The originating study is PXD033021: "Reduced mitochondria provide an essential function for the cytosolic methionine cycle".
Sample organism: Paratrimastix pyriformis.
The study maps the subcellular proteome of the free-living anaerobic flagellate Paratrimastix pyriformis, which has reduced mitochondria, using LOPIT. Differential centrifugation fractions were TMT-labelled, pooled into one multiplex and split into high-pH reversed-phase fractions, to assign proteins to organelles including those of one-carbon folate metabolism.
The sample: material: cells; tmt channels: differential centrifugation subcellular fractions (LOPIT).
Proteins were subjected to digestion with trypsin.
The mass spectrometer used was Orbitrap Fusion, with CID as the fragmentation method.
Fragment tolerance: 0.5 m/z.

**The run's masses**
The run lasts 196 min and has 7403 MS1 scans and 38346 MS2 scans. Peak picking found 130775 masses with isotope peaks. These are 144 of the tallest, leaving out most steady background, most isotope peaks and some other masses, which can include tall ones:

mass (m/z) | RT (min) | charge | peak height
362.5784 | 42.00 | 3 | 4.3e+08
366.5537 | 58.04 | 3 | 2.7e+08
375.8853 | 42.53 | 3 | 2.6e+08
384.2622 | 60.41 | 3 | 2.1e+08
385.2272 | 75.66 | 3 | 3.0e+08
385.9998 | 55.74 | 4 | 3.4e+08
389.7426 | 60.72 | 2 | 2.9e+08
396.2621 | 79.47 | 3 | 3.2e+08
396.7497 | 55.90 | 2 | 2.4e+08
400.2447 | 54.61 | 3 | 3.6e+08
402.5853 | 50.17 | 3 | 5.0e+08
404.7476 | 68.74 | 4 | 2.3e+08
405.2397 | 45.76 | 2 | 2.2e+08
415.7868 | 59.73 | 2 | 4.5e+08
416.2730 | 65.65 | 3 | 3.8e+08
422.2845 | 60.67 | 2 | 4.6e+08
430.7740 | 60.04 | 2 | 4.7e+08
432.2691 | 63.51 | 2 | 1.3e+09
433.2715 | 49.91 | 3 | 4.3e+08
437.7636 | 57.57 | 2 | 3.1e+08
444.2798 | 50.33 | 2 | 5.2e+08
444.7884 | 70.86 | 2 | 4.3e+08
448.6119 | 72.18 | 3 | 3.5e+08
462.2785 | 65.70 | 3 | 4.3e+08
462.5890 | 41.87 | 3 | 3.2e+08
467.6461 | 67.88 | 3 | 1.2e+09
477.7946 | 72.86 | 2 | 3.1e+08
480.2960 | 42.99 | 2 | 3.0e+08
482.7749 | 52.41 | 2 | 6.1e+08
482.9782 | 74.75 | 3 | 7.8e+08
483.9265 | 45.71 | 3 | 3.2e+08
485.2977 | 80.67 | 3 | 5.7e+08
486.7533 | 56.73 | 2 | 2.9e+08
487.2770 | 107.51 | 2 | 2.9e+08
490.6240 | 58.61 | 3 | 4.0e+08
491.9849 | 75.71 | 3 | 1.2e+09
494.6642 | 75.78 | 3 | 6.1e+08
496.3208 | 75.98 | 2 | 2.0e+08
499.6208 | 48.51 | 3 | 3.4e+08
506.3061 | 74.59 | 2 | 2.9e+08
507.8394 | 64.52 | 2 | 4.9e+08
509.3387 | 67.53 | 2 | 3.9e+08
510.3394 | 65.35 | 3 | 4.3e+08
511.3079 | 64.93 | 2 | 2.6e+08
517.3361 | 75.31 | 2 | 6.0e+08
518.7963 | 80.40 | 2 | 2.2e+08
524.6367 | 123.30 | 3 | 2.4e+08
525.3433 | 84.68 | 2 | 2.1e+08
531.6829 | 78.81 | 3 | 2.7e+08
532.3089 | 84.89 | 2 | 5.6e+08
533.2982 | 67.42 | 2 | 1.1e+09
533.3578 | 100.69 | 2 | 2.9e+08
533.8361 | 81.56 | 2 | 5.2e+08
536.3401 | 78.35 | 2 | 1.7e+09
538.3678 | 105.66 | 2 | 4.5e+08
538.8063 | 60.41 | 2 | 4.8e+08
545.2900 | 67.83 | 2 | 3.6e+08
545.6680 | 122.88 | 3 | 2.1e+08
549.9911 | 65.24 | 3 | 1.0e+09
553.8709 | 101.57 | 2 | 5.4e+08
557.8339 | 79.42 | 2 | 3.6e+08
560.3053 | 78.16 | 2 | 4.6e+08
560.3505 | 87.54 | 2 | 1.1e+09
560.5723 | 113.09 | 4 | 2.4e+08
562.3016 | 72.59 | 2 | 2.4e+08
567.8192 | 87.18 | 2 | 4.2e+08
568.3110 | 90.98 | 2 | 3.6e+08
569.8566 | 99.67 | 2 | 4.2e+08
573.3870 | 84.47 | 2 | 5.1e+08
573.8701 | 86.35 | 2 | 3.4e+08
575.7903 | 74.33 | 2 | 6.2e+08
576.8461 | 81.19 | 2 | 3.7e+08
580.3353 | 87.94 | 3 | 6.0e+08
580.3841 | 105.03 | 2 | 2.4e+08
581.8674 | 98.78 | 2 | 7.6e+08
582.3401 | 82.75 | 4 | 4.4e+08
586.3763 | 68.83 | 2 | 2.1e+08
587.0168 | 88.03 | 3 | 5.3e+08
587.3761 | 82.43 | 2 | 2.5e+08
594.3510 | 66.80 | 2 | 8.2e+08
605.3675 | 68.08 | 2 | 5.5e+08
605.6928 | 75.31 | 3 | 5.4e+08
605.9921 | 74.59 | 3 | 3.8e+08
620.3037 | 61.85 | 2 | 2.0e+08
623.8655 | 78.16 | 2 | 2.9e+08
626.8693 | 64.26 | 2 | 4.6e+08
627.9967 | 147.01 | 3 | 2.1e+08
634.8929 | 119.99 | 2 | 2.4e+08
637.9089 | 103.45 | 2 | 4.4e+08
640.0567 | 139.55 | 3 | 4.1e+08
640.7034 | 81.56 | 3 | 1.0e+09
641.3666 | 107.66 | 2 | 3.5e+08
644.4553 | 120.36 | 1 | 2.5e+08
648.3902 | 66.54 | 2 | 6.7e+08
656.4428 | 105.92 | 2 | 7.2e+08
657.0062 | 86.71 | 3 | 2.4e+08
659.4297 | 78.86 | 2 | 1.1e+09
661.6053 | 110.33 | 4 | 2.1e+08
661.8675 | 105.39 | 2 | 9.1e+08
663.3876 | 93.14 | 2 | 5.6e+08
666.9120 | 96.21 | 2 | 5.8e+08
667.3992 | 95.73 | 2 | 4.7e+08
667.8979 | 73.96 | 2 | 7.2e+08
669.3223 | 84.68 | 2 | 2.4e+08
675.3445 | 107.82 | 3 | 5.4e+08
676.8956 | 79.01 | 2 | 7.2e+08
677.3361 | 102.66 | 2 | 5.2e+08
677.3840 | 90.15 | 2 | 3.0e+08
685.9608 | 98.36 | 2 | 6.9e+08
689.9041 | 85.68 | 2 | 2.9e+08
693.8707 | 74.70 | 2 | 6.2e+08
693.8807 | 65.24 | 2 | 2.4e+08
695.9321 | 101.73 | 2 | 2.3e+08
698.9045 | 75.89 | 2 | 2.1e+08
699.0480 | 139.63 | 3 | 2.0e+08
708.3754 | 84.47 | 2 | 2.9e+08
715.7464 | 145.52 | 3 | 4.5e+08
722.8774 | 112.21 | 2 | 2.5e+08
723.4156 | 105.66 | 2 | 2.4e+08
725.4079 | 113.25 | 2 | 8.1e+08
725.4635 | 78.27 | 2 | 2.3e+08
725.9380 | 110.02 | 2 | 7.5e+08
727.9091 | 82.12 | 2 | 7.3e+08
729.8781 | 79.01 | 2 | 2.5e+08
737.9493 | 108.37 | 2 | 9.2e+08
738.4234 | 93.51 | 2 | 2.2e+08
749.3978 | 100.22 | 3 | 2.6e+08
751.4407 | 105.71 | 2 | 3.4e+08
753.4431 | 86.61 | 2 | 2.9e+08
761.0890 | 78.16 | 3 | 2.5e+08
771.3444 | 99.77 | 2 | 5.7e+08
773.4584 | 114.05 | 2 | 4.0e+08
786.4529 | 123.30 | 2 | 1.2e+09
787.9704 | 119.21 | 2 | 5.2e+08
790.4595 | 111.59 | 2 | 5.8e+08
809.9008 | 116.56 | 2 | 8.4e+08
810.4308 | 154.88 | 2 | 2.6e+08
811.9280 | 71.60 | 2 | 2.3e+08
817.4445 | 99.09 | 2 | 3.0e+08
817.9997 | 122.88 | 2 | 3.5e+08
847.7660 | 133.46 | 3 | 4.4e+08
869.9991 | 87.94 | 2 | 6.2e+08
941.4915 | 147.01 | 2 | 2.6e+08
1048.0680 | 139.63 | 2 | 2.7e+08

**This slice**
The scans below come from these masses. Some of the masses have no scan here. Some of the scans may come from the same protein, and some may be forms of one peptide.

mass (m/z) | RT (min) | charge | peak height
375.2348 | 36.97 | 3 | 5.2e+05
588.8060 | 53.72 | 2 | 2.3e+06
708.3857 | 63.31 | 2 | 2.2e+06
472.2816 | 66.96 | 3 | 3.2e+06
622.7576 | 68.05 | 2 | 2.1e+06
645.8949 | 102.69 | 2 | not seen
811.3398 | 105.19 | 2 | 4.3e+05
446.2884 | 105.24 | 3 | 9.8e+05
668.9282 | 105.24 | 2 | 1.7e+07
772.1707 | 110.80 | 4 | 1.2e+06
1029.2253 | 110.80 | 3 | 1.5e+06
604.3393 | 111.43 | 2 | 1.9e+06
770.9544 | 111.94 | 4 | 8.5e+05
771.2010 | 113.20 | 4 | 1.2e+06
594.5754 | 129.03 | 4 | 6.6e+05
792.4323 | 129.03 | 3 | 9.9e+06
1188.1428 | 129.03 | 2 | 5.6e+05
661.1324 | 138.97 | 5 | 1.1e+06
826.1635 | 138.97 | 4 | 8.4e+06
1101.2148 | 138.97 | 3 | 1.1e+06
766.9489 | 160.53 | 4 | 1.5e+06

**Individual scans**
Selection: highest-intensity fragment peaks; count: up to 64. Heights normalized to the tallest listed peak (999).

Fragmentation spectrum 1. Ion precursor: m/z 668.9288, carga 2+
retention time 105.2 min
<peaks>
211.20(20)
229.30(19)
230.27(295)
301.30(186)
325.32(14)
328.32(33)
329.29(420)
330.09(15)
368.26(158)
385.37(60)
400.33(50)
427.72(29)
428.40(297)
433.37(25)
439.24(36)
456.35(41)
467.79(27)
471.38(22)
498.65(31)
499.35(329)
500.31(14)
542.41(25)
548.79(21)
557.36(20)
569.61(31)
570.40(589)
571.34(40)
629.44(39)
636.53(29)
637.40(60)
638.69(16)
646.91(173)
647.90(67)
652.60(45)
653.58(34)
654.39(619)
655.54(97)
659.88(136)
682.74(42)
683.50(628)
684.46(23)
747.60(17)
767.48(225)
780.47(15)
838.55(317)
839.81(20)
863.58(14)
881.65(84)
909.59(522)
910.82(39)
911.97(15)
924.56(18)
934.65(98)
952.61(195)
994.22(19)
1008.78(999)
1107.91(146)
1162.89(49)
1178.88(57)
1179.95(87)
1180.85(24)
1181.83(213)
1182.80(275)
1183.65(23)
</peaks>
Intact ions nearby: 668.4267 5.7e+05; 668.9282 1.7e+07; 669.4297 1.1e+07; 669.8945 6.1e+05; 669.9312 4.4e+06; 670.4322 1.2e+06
Fragment ions: 301.30 -> a1, 329.29 -> b1, 368.26 -> y3-NH3, 385.37 -> y3, 400.33 -> a2, 428.40 -> b2, 439.24 -> y4-NH3, 456.35 -> y4, 471.38 -> a3, 499.35 -> b3, 500.31 -> b3 isotope, 542.41 -> a4, 557.36 -> y5, 570.40 -> b4, 571.34 -> b4 isotope, 636.53 -> y6-H2O, 637.40 -> y6-NH3, 654.39 -> y6, 655.54 -> y6 isotope, 659.88 -> p-H2O++, 683.50 -> b5, 684.46 -> b5 isotope, 767.48 -> y7, 838.55 -> y8, 863.58 -> b7-H2O, 881.65 -> b7, 909.59 -> y9, 934.65 -> b8-H2O, 952.61 -> b8, 1008.78 -> y10, 1162.89 -> b10
Possible identities:
1. [+229.1629]-VVAALPTAPLR (99%)

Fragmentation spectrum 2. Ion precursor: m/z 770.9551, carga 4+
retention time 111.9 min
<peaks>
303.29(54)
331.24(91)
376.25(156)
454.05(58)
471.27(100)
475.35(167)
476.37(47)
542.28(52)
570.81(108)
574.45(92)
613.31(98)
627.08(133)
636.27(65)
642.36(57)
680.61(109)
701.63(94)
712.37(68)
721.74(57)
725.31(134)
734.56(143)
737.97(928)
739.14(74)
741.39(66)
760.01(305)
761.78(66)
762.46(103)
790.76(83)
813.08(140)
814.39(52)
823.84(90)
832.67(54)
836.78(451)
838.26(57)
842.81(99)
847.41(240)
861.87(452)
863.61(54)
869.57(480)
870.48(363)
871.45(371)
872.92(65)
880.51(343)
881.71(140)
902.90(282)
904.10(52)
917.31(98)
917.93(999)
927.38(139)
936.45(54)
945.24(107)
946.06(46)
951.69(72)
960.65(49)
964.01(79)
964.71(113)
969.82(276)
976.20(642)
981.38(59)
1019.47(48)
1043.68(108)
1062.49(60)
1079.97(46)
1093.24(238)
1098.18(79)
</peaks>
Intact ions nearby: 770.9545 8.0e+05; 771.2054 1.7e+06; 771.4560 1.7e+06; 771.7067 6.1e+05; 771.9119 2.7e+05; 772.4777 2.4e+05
Fragment ions: 331.24 -> b1, 471.27 -> y4, 542.28 -> y5, 570.81 -> b13+++, 613.31 -> y6, 627.08 -> y18+++, 642.36 -> b4, 680.61 -> b10++, 701.63 -> b17+++, 712.37 -> y7, 734.56 -> b18+++, 737.97 -> y21+++, 741.39 -> b5, 790.76 -> b20+++, 813.08 -> y16++, 823.84 -> b21+++, 861.87 -> y17++, 880.51 -> y9, 917.93 -> y26+++, 969.82 -> b26+++
Possible identities:
1. [+229.1629]-TPLTVEAYVRPPRPVPVVPAVAAPAQR (99%)

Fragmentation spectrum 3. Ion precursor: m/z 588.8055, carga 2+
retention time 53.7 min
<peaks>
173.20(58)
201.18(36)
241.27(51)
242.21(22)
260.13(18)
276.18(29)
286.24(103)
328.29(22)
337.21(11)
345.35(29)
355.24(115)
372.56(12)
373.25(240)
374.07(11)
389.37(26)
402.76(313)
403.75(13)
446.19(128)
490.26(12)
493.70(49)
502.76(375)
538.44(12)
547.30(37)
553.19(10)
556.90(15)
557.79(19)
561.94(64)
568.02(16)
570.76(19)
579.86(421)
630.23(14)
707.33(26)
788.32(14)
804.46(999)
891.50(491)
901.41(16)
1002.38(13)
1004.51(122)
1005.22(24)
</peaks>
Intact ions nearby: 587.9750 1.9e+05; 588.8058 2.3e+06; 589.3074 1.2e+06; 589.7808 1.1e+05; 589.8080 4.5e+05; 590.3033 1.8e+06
Fragment ions: 173.20 -> b2, 276.18 -> y2, 286.24 -> b3, 355.24 -> b4-H2O, 373.25 -> b4, 374.07 -> b4 isotope, 389.37 -> y3, 402.76 -> y7++, 446.19 -> y8++, 502.76 -> y9++, 547.30 -> y5, 579.86 -> p-H2O++, 707.33 -> y6, 804.46 -> y7, 891.50 -> y8, 1004.51 -> y9
Possible identities:
1. TALSPC[+57.0215]GTITR (99%)

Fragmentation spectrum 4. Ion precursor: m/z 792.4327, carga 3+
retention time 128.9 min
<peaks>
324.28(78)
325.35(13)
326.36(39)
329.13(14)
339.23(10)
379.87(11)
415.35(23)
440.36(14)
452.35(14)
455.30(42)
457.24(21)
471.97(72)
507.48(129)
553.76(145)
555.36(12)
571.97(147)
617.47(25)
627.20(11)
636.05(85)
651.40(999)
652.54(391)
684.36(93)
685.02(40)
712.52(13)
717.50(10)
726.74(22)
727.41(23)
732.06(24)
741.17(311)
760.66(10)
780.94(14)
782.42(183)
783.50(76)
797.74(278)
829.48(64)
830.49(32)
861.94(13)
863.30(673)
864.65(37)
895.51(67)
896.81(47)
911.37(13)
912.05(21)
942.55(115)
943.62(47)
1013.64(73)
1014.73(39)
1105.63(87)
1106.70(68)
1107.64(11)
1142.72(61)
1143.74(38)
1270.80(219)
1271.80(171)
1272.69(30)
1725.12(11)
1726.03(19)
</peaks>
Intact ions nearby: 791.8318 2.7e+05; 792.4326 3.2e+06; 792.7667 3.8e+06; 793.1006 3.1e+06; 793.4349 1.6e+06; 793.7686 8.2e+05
Fragment ions: 326.36 -> y6++, 415.35 -> b6++, 440.36 -> b2, 457.24 -> y4, 471.97 -> b7++, 507.48 -> b8++, 553.76 -> y10++, 571.97 -> b9++, 617.47 -> y11++, 636.05 -> b10++, 651.40 -> y6, 652.54 -> y6 isotope, 684.36 -> b11++, 732.06 -> b12-H2O++, 741.17 -> b12++, 782.42 -> y7, 783.50 -> y7 isotope, 797.74 -> b13++, 829.48 -> b6, 830.49 -> b6 isotope, 863.30 -> b14++, 895.51 -> y8, 942.55 -> b7, 943.62 -> b7 isotope, 1013.64 -> b8, 1014.73 -> b8 isotope, 1105.63 -> y10, 1106.70 -> y10 isotope, 1142.72 -> b9, 1143.74 -> b9 isotope, 1270.80 -> b10, 1271.80 -> b10 isotope
Possible identities:
1. [+229.1629]-PLSC[+57.0215]AALAEQPILMPPPGQR (99%)

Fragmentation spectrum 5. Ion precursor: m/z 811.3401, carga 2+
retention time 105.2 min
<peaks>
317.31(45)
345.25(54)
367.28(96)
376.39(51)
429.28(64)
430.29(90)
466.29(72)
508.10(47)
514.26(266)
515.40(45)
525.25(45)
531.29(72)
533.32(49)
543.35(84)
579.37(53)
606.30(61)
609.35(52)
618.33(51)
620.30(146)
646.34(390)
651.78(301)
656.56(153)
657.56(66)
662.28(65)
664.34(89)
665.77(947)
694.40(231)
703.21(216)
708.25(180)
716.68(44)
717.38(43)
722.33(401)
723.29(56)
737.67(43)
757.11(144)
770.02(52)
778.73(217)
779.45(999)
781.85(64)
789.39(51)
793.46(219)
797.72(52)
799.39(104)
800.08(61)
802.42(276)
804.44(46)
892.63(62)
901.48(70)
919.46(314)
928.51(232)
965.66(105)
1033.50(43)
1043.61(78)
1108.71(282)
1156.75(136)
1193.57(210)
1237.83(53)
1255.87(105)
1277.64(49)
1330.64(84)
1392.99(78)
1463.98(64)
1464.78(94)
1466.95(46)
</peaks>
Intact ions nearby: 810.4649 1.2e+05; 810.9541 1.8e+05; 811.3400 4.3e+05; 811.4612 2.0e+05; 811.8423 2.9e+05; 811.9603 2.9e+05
Fragment ions: 317.31 -> a1, 345.25 -> b1, 429.28 -> y3, 514.26 -> b2-NH3, 515.40 -> b2-NH3 isotope, 531.29 -> b2, 618.33 -> b3, 646.34 -> y5, 665.77 -> b9++, 703.21 -> y6, 722.33 -> b10++, 802.42 -> p-H2O++, 804.44 -> b4, 901.48 -> b5-H2O, 919.46 -> b5, 1033.50 -> b7, 1193.57 -> b8, 1277.64 -> y10, 1330.64 -> b9
Possible identities:
1. [+229.1629]-DWSWDGGC[+57.0215]HIC[+57.0215] (99%)

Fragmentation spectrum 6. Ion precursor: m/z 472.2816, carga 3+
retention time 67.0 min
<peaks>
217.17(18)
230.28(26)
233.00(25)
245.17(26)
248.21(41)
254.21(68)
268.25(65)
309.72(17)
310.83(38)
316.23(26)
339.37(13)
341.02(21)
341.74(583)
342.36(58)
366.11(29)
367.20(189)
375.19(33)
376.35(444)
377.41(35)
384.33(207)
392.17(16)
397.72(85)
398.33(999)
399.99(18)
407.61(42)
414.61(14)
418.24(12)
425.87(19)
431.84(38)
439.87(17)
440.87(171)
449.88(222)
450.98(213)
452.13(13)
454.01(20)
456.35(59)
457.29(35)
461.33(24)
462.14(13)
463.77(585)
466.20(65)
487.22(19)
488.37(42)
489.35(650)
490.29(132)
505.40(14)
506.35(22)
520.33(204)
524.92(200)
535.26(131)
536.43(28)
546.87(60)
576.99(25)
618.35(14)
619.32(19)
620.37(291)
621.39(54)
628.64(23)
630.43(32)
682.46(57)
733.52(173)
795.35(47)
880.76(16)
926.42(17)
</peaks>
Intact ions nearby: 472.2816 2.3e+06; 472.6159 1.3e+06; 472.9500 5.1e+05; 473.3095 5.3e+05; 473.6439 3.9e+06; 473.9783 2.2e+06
Fragment ions: 245.17 -> y2++, 268.25 -> b3++, 310.83 -> y3++, 341.74 -> b4++, 367.20 -> b1 or y4++, 376.35 -> y1, 377.41 -> y1 isotope, 398.33 -> b5++, 440.87 -> y5++, 463.77 -> b6++, 489.35 -> y2, 490.29 -> y2 isotope, 520.33 -> b7++, 524.92 -> y7++, 535.26 -> b3, 536.43 -> b3 isotope, 620.37 -> y3, 621.39 -> y3 isotope, 682.46 -> b4, 733.52 -> y4, 795.35 -> b5, 926.42 -> b6
Possible identities:
1. [+229.1629]-HPAM[+15.9949]IMLK[+229.1629] (99%)

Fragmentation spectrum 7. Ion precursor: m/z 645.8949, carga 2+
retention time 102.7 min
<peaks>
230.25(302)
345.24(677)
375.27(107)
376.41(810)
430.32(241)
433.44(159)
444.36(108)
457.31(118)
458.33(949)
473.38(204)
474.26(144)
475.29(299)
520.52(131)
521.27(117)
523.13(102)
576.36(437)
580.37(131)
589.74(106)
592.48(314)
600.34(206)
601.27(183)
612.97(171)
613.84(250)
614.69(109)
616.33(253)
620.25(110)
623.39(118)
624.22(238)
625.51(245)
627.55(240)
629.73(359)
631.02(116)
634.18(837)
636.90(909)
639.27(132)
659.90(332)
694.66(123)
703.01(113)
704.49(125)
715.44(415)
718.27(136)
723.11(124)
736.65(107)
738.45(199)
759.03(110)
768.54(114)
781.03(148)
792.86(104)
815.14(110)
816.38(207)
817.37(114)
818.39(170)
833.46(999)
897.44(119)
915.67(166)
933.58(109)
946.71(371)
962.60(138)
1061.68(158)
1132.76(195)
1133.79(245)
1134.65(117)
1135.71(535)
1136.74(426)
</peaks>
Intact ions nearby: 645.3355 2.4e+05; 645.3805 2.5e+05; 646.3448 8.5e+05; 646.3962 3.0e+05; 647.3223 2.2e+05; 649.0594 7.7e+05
Fragment ions: 345.24 -> b1, 376.41 -> y1, 430.32 -> a2, 457.31 -> y2-H2O, 458.33 -> b2, 475.29 -> y2, 576.36 -> y3, 616.33 -> a3, 636.90 -> p-H2O++, 715.44 -> b4, 816.38 -> b5, 817.37 -> b5 isotope, 833.46 -> y5, 897.44 -> b6-H2O, 915.67 -> b6, 946.71 -> y6
Possible identities:
1. [+229.1629]-DIWATVK[+229.1629] (55%)

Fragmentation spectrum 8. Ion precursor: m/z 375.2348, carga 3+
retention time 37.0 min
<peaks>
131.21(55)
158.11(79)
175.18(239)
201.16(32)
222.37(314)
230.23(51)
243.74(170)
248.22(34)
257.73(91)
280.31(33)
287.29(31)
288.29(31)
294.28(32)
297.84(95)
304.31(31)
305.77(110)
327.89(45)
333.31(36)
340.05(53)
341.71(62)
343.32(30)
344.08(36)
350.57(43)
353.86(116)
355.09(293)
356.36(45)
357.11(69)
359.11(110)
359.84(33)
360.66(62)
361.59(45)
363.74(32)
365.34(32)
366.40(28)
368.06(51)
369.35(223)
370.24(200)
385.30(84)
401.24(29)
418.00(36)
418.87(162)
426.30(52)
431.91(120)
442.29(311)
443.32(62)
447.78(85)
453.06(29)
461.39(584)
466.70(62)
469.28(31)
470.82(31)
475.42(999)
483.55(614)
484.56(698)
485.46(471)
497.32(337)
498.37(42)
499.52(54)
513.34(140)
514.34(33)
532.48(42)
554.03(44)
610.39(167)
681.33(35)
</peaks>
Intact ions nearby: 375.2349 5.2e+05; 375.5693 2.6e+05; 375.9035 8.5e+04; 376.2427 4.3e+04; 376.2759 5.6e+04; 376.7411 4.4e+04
Fragment ions: 158.11 -> y1-NH3, 175.18 -> y1, 222.37 -> b2++, 287.29 -> b1, 305.77 -> y6++, 369.35 -> p-H2O+++, 385.30 -> y3, 418.87 -> b7++, 426.30 -> b2-NH3, 442.29 -> y4, 475.42 -> b8++, 497.32 -> b3-NH3, 498.37 -> b3-NH3 isotope, 513.34 -> y5, 610.39 -> y6, 681.33 -> y7
Possible identities:
1. [+229.1629]-GRAPAGPLR (99%)

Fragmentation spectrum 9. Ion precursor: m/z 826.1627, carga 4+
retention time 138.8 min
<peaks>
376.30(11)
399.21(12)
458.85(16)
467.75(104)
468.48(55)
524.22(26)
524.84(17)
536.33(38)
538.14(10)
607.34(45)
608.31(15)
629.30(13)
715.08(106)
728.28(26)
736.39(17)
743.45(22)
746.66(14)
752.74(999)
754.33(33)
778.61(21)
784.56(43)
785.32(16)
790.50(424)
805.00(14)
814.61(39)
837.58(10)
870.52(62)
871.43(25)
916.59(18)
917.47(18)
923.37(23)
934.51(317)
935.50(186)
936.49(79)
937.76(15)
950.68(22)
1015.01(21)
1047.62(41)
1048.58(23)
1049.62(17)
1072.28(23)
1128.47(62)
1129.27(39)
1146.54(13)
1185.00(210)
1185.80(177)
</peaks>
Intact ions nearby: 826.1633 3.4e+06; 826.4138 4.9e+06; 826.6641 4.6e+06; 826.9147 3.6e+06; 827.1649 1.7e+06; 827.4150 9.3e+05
Fragment ions: 467.75 -> y6++, 524.22 -> y7++, 536.33 -> y2, 607.34 -> y3, 608.31 -> y3 isotope, 778.61 -> b12++, 870.52 -> b14++, 934.51 -> y6, 935.50 -> y6 isotope, 950.68 -> b15++, 1047.62 -> y7, 1048.58 -> y7 isotope, 1185.00 -> b19++
Possible identities:
1. [+229.1629]-EDAEMIAHQAETALC[+57.0215]QNLLPTEAC[+57.0215]K[+229.1629] (99%)

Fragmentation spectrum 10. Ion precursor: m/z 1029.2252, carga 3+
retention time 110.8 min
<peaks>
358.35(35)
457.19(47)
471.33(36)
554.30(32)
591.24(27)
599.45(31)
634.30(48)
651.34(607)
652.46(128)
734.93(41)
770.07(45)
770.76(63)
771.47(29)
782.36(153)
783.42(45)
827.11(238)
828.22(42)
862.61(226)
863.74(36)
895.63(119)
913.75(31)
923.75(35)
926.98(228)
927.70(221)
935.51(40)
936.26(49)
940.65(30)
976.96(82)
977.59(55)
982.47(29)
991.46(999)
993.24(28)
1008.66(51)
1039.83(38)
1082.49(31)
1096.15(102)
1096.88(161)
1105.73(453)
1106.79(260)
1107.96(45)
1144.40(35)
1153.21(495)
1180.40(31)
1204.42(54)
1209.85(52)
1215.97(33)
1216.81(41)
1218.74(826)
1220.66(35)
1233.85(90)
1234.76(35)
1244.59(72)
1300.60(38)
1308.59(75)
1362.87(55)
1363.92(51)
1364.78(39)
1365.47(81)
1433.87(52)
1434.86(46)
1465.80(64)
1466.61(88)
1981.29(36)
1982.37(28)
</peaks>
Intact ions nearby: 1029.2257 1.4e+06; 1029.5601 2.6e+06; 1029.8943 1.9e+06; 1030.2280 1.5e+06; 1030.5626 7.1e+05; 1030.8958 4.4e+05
Compared with scan 4, this peptide measures about 710.38 Da heavier. Recurring here: scan 4's y4, y6, y7, y8 and y10. Moved by the same mass, divided by the ion's charge: scan 4's b6++ to 770.76 (b13++ here), b7++ to 827.11 (b14++ here), b8++ to 862.61 (b15++ here), b9++ to 926.98 (b16++ here), b10 to 1981.29 (b17 here).
Fragment ions: 358.35 -> b1, 457.19 -> y4, 471.33 -> b2, 554.30 -> y5, 599.45 -> b3, 651.34 -> y6, 652.46 -> y6 isotope, 734.93 -> b12++, 770.76 -> b13++, 782.36 -> y7, 783.42 -> y7 isotope, 827.11 -> b14++, 862.61 -> b15++, 895.63 -> y8, 923.75 -> b7-NH3, 926.98 -> b16++, 940.65 -> b7, 991.46 -> b17++, 1008.66 -> y9, 1039.83 -> b18++, 1096.15 -> b19++, 1105.73 -> y10, 1106.79 -> y10 isotope, 1180.40 -> y22++, 1216.81 -> y11-NH3, 1233.85 -> y11, 1234.76 -> y11 isotope, 1244.59 -> y24++, 1308.59 -> y25++, 1362.87 -> y12, 1433.87 -> y13, 1434.86 -> y13 isotope, 1981.29 -> b17, 1982.37 -> b17 isotope
Possible identities:
1. [+229.1629]-QLQGAGRPLSC[+57.0215]AALAEQPILMPPPGQR (99%)

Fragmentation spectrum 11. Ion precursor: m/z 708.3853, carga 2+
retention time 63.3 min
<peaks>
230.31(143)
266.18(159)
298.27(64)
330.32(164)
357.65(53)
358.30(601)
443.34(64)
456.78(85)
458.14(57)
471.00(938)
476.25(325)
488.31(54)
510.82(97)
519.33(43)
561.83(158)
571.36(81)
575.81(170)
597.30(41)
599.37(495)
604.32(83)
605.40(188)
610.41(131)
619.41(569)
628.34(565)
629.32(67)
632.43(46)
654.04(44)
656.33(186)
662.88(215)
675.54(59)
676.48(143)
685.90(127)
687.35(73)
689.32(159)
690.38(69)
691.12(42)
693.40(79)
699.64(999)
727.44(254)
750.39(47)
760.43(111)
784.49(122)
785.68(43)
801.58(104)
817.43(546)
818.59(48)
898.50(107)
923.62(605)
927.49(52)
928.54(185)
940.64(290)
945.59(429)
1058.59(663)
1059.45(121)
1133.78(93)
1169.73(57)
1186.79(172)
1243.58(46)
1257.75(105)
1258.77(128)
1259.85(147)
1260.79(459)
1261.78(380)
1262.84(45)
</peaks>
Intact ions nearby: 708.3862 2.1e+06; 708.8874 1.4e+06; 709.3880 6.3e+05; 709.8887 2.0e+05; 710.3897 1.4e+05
Compared with scan 10, the neutral mass is about 1669.90 Da lighter. Recurring here: scan 10's b1, b3 and b7.
Fragment ions: 266.18 -> y2, 330.32 -> a1, 358.30 -> b1, 443.34 -> a2, 458.14 -> y4-H2O, 471.00 -> b7++, 476.25 -> y4, 519.33 -> b8++, 571.36 -> a3, 599.37 -> b3, 619.41 -> b10++, 632.43 -> y5, 656.33 -> b4, 689.32 -> y6, 690.38 -> y6 isotope, 699.64 -> p-H2O++, 727.44 -> b5, 760.43 -> y7, 784.49 -> b6, 785.68 -> b6 isotope, 817.43 -> y8, 818.59 -> y8 isotope, 927.49 -> y9-H2O, 928.54 -> y9-NH3, 940.64 -> b7, 945.59 -> y9, 1058.59 -> y10, 1059.45 -> y10 isotope, 1133.78 -> b9-NH3
Possible identities:
1. [+229.1629]-QLQGAGRPLSC[+57.0215] (99%)

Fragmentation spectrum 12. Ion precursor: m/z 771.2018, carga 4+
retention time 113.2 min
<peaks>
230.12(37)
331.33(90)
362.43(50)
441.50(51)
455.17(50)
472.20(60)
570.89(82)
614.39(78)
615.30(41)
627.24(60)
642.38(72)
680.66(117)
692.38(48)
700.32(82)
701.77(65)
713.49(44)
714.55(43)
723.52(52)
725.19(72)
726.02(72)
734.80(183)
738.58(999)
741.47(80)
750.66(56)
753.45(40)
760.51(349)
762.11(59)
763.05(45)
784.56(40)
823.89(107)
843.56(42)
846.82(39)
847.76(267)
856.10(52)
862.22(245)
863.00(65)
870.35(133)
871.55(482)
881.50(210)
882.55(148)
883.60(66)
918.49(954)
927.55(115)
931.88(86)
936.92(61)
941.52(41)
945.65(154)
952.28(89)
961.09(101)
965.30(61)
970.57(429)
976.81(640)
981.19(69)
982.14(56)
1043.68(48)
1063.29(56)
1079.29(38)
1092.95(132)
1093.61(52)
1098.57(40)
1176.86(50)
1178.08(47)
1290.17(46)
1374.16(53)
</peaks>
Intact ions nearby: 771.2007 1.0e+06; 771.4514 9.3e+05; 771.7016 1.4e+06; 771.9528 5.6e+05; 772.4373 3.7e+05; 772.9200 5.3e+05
Relative to scan 2, this peptide measures about 0.99 Da heavier. The peaks in common include that scan's b1, b4, b5, b10++, b13+++, b18+++, b21+++ and y17++.
Fragment ions: 331.33 -> b1, 472.20 -> y4, 570.89 -> b13+++, 614.39 -> y6, 615.30 -> y6 isotope, 642.38 -> b4, 680.66 -> b10++, 723.52 -> b5-H2O, 734.80 -> b18+++, 738.58 -> y21+++, 741.47 -> b5, 784.56 -> y8, 823.89 -> b21+++, 862.22 -> y17++, 881.50 -> y9, 882.55 -> y9 isotope, 941.52 -> b7
Possible identities:
1. [+229.1629]-TPLTVEAYVRPPRPVPVVPAVAAPAQ[+0.9840]R (90%)

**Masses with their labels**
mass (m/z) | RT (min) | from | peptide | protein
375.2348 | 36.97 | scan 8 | [+229.1629]-GRAPAGPLR | Ribosome production factor 1 (A0ABQ8UI52)
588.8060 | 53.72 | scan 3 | TALSPC[+57.0215]GTITR | Ribosome production factor 1 (A0ABQ8UI52)
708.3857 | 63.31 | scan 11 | [+229.1629]-QLQGAGRPLSC[+57.0215] | Ribosome production factor 1 (A0ABQ8UI52)
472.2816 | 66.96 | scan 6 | [+229.1629]-HPAM[+15.9949]IMLK[+229.1629] | Ribosome production factor 1 (A0ABQ8UI52)
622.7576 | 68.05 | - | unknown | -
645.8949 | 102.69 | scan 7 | [+229.1629]-DIWATVK[+229.1629] (uncertain) | Ribosome production factor 1 (A0ABQ8UI52), if the peptide is right
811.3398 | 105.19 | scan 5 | [+229.1629]-DWSWDGGC[+57.0215]HIC[+57.0215] | Ribosome production factor 1 (A0ABQ8UI52)
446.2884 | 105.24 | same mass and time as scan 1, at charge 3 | [+229.1629]-VVAALPTAPLR | Ribosome production factor 1 (A0ABQ8UI52)
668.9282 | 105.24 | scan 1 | [+229.1629]-VVAALPTAPLR | Ribosome production factor 1 (A0ABQ8UI52)
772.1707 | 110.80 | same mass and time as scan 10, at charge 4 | [+229.1629]-QLQGAGRPLSC[+57.0215]AALAEQPILMPPPGQR | Ribosome production factor 1 (A0ABQ8UI52)
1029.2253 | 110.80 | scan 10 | [+229.1629]-QLQGAGRPLSC[+57.0215]AALAEQPILMPPPGQR | Ribosome production factor 1 (A0ABQ8UI52)
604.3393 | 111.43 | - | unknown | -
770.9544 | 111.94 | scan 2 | [+229.1629]-TPLTVEAYVRPPRPVPVVPAVAAPAQR | Ribosome production factor 1 (A0ABQ8UI52)
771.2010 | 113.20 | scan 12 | [+229.1629]-TPLTVEAYVRPPRPVPVVPAVAAPAQ[+0.9840]R | Ribosome production factor 1 (A0ABQ8UI52)
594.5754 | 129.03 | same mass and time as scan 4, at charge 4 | [+229.1629]-PLSC[+57.0215]AALAEQPILMPPPGQR | Ribosome production factor 1 (A0ABQ8UI52)
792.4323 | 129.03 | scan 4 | [+229.1629]-PLSC[+57.0215]AALAEQPILMPPPGQR | Ribosome production factor 1 (A0ABQ8UI52)
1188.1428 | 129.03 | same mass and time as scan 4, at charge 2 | [+229.1629]-PLSC[+57.0215]AALAEQPILMPPPGQR | Ribosome production factor 1 (A0ABQ8UI52)
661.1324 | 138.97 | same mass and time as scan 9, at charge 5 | [+229.1629]-EDAEMIAHQAETALC[+57.0215]QNLLPTEAC[+57.0215]K[+229.1629] | Ribosome production factor 1 (A0ABQ8UI52)
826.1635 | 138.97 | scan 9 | [+229.1629]-EDAEMIAHQAETALC[+57.0215]QNLLPTEAC[+57.0215]K[+229.1629] | Ribosome production factor 1 (A0ABQ8UI52)
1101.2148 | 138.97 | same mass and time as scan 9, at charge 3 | [+229.1629]-EDAEMIAHQAETALC[+57.0215]QNLLPTEAC[+57.0215]K[+229.1629] | Ribosome production factor 1 (A0ABQ8UI52)
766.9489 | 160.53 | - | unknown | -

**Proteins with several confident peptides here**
- Scans 1, 2, 3, 4, 5, 6, 8, 9, 10, 11 and 12: 10 peptides of Ribosome production factor 1 (PAPYR_6219, A0ABQ8UI52). These scans cover residues 540-550, 558-566, 604-630, 650-660, 675-682, 742-752, 785-809 and 887-913 of its 1488 residues. Scan 7 may belong here too.